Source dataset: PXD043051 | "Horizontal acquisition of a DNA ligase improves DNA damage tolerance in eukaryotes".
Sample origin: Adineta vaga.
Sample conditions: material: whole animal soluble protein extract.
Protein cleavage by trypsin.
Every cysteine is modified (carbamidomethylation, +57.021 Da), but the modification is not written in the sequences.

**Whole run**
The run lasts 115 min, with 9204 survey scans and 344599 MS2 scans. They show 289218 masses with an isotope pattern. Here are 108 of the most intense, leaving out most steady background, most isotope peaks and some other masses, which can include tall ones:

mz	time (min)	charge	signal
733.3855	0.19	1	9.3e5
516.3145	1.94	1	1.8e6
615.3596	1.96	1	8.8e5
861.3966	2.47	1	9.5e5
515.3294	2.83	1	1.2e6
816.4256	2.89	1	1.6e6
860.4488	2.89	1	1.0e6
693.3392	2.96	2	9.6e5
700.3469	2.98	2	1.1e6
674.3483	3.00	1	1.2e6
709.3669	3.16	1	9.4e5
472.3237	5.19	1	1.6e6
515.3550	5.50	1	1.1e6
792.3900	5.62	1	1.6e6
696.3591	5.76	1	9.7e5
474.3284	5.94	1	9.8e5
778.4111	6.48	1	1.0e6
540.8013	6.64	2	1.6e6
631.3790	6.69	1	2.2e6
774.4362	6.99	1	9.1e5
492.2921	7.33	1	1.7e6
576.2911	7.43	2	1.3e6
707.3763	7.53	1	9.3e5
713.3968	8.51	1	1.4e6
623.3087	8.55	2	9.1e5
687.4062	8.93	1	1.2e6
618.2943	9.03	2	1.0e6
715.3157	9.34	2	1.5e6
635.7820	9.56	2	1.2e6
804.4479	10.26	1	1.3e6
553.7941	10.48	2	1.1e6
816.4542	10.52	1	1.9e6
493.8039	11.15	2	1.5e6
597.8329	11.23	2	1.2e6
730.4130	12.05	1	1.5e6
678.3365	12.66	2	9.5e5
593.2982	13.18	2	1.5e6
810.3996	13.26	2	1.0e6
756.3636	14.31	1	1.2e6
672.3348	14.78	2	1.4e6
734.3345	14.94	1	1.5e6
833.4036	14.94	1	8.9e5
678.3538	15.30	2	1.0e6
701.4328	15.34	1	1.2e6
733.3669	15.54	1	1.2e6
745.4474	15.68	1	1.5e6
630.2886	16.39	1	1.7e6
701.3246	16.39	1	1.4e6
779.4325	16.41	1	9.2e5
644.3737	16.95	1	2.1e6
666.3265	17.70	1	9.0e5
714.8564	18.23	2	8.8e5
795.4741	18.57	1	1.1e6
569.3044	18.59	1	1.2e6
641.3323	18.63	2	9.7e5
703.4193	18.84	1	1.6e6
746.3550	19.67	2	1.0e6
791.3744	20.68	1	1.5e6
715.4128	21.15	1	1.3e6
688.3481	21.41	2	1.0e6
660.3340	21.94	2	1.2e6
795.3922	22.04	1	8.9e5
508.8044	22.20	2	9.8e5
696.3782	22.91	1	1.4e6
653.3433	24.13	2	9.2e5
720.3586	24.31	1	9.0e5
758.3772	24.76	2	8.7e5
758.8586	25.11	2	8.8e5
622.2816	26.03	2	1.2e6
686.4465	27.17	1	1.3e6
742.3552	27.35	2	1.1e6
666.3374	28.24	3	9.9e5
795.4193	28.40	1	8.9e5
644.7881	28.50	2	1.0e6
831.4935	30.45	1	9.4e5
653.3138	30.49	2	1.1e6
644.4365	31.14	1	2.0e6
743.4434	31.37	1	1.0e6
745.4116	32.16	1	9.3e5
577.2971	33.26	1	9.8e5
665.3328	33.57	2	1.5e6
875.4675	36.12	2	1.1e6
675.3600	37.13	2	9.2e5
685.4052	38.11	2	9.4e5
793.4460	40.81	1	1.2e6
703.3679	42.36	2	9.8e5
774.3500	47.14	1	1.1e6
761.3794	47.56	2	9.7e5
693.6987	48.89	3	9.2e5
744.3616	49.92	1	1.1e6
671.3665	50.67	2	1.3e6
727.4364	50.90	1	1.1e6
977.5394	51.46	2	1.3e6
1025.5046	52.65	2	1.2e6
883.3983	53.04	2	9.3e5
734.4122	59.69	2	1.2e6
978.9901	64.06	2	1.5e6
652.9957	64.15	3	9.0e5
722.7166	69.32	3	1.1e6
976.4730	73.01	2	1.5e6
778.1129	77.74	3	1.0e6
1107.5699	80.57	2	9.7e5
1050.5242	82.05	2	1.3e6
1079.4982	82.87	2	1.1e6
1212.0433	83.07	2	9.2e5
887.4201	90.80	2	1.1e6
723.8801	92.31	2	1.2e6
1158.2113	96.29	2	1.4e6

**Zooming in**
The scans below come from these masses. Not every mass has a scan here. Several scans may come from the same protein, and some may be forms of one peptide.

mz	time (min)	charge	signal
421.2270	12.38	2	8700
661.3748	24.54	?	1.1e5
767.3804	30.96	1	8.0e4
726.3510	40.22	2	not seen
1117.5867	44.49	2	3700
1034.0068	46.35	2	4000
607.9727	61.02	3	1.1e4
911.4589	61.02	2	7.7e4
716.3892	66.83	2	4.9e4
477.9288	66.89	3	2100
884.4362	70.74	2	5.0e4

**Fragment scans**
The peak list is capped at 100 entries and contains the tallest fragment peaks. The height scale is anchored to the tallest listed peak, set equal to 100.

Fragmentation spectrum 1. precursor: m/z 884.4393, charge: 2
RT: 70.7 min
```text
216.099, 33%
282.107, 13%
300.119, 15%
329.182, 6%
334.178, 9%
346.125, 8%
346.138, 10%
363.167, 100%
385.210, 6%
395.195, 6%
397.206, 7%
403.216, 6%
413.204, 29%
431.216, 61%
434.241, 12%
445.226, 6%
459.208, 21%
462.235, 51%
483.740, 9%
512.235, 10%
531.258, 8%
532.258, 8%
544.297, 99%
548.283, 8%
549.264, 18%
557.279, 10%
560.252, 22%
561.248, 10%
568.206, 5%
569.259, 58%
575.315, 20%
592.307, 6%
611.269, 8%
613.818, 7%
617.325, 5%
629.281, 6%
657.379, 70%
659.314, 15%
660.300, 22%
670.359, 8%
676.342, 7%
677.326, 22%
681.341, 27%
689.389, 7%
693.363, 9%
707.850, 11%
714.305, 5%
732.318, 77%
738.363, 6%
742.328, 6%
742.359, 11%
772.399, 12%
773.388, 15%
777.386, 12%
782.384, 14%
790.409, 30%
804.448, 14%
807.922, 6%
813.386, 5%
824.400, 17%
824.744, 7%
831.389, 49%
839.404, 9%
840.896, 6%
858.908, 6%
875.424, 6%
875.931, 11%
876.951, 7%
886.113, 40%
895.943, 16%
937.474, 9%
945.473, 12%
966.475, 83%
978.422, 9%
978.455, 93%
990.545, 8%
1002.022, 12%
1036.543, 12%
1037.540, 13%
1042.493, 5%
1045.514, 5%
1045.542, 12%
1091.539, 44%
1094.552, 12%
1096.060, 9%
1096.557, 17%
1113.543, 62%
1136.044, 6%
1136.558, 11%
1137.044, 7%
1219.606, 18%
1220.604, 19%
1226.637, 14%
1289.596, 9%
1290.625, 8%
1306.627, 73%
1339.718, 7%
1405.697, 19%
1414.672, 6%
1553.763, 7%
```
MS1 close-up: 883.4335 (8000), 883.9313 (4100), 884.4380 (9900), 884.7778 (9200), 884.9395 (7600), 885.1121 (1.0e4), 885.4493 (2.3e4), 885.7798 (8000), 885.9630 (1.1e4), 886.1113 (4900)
Marked peaks: y3 = 397.206 | y4 = 512.235 | y5 = 569.259 | y6 = 732.318 | y7 = 831.389 | y8 = 978.455 | y9 = 1091.539 | y10 = 1219.606 | y11 = 1306.627 | y12 = 1405.697 | b2 = 216.099 | b3 = 363.167 | b4 = 462.235 | b5 = 549.264 | b6 = 677.326 | b7 = 790.409 | b8 = 937.474 | b9 = 1036.543 | y6-H2O = 714.305 | y7-H2O = 813.386 | y11-NH3 = 1289.596 | b3-NH3 = 346.138 | b5-H2O = 531.258 | b6-H2O = 659.314 | b6-NH3 = 660.300 | b7-H2O = 772.399 | b7-NH3 = 773.388 | a4 = 434.241 | p-H2O 2+ = 875.424 | internal SQI = 329.182 | internal FVS = 334.178 | p-H2O 2+ 13C = 875.931 | b9 13C = 1037.540 | y10 13C = 1220.604
Candidate: SQFVSQIFVYGDSYK
Certainty: 0.99
Alternative assignments: nothing close

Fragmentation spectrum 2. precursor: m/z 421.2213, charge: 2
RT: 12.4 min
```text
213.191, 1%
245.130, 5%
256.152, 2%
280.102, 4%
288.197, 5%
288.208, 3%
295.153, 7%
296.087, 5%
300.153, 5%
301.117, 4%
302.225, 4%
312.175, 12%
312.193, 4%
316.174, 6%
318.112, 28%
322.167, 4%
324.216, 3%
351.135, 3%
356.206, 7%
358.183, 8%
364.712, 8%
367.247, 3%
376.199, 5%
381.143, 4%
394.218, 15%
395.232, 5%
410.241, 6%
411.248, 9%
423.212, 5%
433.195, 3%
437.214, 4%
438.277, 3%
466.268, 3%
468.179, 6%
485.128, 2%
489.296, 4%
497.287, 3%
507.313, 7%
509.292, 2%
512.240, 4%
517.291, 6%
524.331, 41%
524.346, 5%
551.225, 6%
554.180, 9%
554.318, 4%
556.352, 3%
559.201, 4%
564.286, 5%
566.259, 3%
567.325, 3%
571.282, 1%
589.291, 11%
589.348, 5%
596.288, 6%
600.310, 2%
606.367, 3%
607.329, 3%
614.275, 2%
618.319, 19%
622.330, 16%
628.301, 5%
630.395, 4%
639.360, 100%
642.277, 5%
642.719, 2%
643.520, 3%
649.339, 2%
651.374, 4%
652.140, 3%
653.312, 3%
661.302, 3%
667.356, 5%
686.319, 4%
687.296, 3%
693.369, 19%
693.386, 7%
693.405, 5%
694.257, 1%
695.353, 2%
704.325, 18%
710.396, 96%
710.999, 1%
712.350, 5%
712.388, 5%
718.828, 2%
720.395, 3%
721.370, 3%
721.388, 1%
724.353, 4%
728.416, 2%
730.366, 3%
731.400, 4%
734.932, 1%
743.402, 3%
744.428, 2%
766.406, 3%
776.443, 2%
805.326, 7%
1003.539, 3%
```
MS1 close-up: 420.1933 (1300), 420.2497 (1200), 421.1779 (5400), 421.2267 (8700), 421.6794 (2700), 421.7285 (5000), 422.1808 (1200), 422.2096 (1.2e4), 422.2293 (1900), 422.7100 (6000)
Marked peaks: y2 = 312.175 | y3 = 411.248 | y4 = 524.331 | y5 = 639.360 | y6 = 710.396 | b3 = 318.112 | y2-NH3 = 295.153 | y3-NH3 = 394.218 | y5-NH3 = 622.330 | y6-NH3 = 693.369 | internal ADL = 300.153
Candidate: MADLVHR
Certainty: 0.45
Alternative assignments: MADIVHR (prob. 0.45)
These differ only by I and L, which have the same mass.

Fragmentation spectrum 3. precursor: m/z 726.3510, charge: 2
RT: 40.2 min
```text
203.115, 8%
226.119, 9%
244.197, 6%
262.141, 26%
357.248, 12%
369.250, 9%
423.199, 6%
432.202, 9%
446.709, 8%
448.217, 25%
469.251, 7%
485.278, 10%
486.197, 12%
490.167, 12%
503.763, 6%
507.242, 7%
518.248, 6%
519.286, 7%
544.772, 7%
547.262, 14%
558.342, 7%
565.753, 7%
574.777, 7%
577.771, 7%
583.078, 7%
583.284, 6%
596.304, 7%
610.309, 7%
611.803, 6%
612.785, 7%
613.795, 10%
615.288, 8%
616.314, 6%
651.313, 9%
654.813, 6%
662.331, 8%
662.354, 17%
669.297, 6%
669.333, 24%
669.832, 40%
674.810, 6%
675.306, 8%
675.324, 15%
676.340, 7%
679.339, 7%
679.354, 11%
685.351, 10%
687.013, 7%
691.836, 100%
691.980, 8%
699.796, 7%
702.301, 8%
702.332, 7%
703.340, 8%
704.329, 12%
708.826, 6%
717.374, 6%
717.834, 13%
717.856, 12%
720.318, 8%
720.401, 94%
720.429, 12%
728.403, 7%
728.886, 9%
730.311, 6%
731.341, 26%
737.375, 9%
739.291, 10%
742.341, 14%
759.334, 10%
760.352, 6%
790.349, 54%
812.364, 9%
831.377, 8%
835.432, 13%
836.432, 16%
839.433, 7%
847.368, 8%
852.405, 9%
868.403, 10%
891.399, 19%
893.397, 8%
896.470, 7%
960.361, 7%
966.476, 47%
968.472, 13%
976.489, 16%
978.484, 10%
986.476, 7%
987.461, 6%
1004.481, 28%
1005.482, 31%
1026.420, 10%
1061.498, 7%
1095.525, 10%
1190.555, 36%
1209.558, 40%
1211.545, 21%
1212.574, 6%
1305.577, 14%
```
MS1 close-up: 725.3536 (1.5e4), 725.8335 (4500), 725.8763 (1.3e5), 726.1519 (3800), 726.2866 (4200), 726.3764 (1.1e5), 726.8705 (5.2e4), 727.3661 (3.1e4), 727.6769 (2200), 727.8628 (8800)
Marked peaks: y2 = 262.141 | y3 = 448.217 | y5 = 662.354 | y8 = 976.489 | b5 = 547.262 | b6 = 675.324 | b7 = 790.349 | b8 = 891.399 | b9 = 1004.481 | b10 = 1190.555 | b11 = 1305.577 | y6-NH3 = 760.352 | b9-H2O = 986.476 | b9-NH3 = 987.461 | p-NH3 2+ = 717.834 | b9 13C = 1005.482
Candidate: RGDFAQDTLWDK
Certainty: 0.99
Alternative assignments: nothing close

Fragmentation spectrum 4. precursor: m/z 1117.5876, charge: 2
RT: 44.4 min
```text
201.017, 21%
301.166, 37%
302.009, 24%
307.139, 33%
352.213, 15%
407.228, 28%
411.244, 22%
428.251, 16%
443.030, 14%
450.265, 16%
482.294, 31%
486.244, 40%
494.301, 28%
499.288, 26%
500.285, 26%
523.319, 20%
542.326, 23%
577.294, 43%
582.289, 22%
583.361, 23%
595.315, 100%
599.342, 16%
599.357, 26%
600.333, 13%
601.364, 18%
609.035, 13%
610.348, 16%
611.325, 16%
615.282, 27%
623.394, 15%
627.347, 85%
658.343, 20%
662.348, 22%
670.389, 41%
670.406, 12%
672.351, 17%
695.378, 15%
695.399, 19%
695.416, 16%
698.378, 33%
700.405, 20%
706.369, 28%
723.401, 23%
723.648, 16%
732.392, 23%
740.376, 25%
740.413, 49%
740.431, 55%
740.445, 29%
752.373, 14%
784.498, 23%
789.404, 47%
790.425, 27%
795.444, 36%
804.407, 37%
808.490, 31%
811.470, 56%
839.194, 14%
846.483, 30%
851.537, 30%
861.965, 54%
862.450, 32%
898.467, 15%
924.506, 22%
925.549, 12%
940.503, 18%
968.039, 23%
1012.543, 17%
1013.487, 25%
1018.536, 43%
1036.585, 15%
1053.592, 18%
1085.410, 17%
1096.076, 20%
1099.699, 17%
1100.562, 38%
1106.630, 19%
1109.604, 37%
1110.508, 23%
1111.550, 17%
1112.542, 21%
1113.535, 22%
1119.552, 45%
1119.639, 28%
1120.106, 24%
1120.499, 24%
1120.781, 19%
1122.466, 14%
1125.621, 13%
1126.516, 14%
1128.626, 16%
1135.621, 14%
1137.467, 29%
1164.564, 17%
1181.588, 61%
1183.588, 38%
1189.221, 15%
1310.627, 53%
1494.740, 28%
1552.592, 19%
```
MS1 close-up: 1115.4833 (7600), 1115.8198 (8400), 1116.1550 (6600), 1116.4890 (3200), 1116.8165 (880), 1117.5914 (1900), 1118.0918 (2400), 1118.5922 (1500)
Marked peaks: no ion series assigned
Candidate: no peptide assigned

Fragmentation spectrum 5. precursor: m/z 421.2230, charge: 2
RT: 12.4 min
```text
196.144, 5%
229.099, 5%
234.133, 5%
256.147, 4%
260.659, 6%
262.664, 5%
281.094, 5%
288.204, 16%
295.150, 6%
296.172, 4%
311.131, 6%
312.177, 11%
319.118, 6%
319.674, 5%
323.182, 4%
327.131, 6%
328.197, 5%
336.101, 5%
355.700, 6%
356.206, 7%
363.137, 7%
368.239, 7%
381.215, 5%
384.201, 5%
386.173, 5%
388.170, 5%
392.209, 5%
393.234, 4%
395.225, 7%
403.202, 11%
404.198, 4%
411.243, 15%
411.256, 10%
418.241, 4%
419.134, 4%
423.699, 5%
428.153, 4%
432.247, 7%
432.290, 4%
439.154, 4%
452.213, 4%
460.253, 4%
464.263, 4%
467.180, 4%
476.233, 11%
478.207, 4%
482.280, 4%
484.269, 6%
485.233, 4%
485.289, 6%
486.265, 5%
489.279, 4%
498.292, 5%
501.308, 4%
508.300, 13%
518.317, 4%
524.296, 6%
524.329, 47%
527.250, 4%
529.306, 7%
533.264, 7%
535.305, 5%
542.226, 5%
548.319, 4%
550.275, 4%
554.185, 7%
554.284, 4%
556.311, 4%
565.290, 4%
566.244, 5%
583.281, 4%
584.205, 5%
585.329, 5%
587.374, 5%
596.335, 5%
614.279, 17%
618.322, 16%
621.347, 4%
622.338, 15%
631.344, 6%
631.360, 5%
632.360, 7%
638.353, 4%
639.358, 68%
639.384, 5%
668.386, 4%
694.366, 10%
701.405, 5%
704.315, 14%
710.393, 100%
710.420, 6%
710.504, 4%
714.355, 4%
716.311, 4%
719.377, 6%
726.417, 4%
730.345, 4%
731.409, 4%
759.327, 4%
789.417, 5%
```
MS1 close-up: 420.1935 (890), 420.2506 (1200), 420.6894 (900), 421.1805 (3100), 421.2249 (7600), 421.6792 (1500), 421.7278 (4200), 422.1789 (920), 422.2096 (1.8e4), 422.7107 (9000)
Marked peaks: y2 = 312.177 | y3 = 411.243 | y4 = 524.329 | y5 = 639.358 | y6 = 710.393 | y6 2+ = 355.700 | y2-NH3 = 295.150 | y3-H2O = 393.234 | y5-H2O = 621.347
Candidate: MADLVHR
Certainty: 0.45
Alternative assignments: MADIVHR (prob. 0.45)
These differ only by I and L, which have the same mass.

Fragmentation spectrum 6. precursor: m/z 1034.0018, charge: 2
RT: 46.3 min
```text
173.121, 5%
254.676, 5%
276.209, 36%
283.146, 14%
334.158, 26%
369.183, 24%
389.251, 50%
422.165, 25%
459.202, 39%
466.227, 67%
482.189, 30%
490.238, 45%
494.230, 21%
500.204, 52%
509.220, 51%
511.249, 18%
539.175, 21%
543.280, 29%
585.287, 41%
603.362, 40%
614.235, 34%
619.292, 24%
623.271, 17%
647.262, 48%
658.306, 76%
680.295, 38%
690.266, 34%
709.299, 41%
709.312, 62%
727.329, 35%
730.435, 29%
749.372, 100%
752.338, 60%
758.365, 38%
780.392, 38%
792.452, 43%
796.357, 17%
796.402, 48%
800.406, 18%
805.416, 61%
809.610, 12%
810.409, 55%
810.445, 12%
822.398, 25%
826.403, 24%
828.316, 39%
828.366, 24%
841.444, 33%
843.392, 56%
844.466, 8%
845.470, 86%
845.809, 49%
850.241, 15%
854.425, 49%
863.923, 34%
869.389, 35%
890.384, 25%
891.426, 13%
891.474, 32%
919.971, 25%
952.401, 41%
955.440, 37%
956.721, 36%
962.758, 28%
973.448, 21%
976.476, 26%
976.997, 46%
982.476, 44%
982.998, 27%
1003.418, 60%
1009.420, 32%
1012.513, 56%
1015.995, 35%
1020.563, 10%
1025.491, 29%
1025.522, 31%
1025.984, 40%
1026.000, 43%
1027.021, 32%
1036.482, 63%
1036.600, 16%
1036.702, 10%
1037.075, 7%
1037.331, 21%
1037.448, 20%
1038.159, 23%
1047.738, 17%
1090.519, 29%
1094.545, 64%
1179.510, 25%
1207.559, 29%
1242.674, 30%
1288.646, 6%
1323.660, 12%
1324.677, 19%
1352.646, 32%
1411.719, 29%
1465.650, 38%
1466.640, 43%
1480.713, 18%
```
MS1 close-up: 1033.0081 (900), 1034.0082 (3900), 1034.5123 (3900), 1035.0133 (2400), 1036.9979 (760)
Marked peaks: no ion series assigned
Candidate: unknown

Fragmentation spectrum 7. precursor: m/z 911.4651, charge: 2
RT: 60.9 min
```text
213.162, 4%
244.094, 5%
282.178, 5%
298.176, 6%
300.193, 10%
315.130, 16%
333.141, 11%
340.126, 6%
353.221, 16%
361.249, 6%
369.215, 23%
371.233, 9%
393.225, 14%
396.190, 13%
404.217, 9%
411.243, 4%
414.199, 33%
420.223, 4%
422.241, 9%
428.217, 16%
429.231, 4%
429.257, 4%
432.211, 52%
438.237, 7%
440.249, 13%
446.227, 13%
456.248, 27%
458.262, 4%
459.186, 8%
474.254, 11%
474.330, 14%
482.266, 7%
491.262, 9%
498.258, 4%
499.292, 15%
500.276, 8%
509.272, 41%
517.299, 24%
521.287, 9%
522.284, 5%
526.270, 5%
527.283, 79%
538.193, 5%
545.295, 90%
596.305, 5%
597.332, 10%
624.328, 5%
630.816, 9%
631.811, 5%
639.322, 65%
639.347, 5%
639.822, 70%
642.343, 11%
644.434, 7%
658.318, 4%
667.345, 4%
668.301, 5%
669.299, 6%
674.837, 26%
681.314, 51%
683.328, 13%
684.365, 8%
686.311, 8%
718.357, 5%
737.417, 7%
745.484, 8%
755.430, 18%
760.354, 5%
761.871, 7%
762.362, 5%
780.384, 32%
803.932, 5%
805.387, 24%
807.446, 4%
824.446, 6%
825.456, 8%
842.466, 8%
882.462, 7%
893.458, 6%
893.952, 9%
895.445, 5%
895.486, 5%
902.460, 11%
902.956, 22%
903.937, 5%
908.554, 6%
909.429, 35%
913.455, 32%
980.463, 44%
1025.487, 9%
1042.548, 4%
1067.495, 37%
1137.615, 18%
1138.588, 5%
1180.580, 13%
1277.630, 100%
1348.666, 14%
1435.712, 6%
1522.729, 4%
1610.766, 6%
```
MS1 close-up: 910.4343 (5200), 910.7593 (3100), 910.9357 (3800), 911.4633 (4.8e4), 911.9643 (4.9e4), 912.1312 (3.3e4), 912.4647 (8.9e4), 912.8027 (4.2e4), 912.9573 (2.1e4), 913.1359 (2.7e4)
Marked peaks: y3 = 393.225 | y4 = 521.287 | y5 = 681.314 | y6 = 780.384 | y7 = 909.429 | y8 = 980.463 | y9 = 1067.495 | y10 = 1180.580 | y11 = 1277.630 | y11 2+ = 639.322 | y12 = 1348.666 | y12 2+ = 674.837 | y13 = 1435.712 | y13 2+ = 718.357 | y14 = 1522.729 | y14 2+ = 761.871 | y15 2+ = 805.387 | b2 = 213.162 | b3 = 300.193 | b5 = 474.254 | b6 = 545.295 | b7 = 642.343 | b8 = 755.430 | b9 = 842.466 | b11 = 1042.548 | y11-NH3 2+ = 630.816 | b3-H2O = 282.178 | b4-H2O = 369.215 | b5-H2O = 456.248 | b6-H2O = 527.283 | b7-H2O = 624.328 | b8-H2O = 737.417 | b9-H2O = 824.446 | b10-H2O = 895.486 | a6 = 517.299 | p-H2O 2+ = 902.460 | p-NH3 2+ = 902.956 | internal PLS = 298.176 | internal SSSA = 333.141 | internal PLSAE = 498.258 | y11 2+ 13C = 639.822
Candidate: VISSSAPLSAEVCQFAR
Certainty: 0.99
Alternative assignments: nothing close

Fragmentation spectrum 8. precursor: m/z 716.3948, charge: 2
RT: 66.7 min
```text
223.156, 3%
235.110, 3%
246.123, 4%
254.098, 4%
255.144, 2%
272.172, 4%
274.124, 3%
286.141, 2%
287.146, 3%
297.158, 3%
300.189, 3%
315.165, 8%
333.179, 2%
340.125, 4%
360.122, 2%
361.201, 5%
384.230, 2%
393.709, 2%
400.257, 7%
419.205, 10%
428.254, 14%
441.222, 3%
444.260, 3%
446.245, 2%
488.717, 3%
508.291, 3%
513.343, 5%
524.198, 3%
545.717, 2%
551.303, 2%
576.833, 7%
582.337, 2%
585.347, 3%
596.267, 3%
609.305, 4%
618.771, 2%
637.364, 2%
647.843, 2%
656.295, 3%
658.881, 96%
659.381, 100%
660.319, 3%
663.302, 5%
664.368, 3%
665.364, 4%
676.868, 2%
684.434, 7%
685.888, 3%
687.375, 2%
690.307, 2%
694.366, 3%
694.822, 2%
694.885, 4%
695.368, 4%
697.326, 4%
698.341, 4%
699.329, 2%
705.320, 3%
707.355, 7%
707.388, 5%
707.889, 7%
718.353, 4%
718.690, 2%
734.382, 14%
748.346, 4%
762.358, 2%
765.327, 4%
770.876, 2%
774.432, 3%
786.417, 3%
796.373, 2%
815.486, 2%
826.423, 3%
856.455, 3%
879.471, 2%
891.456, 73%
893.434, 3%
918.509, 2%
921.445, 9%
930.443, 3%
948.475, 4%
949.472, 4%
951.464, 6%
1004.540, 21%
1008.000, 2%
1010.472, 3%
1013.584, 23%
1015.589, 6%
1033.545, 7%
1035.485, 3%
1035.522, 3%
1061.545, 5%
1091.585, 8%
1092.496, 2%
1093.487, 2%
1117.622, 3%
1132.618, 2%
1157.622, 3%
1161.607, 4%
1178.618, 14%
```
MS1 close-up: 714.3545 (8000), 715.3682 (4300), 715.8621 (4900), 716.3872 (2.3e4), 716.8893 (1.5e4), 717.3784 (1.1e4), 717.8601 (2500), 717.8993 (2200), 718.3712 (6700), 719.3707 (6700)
Marked peaks: y2 = 272.172 | y7 = 815.486 | y9 = 1013.584 | y10 2+ = 585.347 | y11 2+ = 658.881 | b3 = 419.205 | b6 = 748.346 | b9 = 1061.545 | y2-NH3 = 255.144 | y10-NH3 2+ = 576.833 | a2 = 235.110 | p-H2O 2+ = 707.388 | y11 2+ 13C = 659.381 | p-H2O 2+ 13C = 707.889
Candidate: DFRPTMLSIVPR
Certainty: 0.99
Alternative assignments: nothing close

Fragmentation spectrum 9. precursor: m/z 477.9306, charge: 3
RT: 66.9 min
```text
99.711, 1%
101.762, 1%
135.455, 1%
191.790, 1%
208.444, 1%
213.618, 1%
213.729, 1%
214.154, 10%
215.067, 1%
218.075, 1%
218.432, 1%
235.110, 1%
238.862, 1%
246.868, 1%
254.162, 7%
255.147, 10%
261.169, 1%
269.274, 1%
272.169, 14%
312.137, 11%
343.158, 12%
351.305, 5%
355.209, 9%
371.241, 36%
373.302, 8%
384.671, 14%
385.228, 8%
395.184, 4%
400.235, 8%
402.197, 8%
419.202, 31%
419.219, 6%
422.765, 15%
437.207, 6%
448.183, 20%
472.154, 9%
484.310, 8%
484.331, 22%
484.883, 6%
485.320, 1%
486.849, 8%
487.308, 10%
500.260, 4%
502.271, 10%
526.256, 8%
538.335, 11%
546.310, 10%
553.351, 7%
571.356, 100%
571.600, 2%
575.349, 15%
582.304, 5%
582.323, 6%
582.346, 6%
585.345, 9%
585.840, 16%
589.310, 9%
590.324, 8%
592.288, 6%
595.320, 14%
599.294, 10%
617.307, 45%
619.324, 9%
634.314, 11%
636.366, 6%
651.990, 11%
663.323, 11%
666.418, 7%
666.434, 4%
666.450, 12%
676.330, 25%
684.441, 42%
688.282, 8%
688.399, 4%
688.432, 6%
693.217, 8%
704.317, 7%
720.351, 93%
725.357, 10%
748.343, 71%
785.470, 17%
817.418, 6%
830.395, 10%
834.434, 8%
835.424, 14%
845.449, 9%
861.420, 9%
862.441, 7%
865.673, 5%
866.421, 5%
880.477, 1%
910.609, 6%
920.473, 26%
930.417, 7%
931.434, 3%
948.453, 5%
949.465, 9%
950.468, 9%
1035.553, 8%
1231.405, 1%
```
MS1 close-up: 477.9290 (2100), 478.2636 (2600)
Same neutral mass as scan 8, in a different charge state and at about the same time. The peaks in common include that scan's b3, b6, y2 and y10 2+.
Marked peaks: y2 = 272.169 | y3 = 371.241 | y4 = 484.331 | y5 = 571.356 | y6 = 684.441 | y10 2+ = 585.345 | b3 = 419.202 | b5 = 617.307 | b6 = 748.343 | b7 = 861.420 | b8 = 948.453 | y2-H2O = 254.162 | y2-NH3 = 255.147 | y5-H2O = 553.351 | y6-H2O = 666.434 | b5-H2O = 599.294 | b8-NH3 = 931.434 | a2 = 235.110 | a5 = 589.310 | a6 = 720.351 | internal RPT = 355.209
Candidate: DFRPTMLSIVPR
Certainty: 0.99
Alternative assignments: nothing close

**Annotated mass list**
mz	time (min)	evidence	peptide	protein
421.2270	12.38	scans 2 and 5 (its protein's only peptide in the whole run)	MADLVHR (I or L uncertain)	Uncharacterized protein (A0A815QKC6) (rests on one peptide)
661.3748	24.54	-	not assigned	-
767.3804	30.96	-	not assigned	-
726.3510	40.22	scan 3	RGDFAQDTLWDK	long-chain-fatty-acid--CoA ligase (A0A814D919)
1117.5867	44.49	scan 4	not assigned	-
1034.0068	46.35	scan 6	not assigned	-
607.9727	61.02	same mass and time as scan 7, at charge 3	VISSSAPLSAEVCQFAR	long-chain-fatty-acid--CoA ligase (A0A814D919)
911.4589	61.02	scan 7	VISSSAPLSAEVCQFAR	long-chain-fatty-acid--CoA ligase (A0A814D919)
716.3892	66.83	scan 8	DFRPTMLSIVPR	long-chain-fatty-acid--CoA ligase (A0A814D919)
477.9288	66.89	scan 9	DFRPTMLSIVPR	long-chain-fatty-acid--CoA ligase (A0A814D919)
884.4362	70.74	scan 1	SQFVSQIFVYGDSYK	long-chain-fatty-acid--CoA ligase (A0A814D919)

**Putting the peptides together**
- Scans 1, 3, 7, 8 and 9: 4 peptides of long-chain-fatty-acid--CoA ligase (XAT740_LOCUS10743, A0A814D919, Adineta ricciae). These scans cover residues 336-347, 384-395, 412-428 and 560-574 of its 678 residues.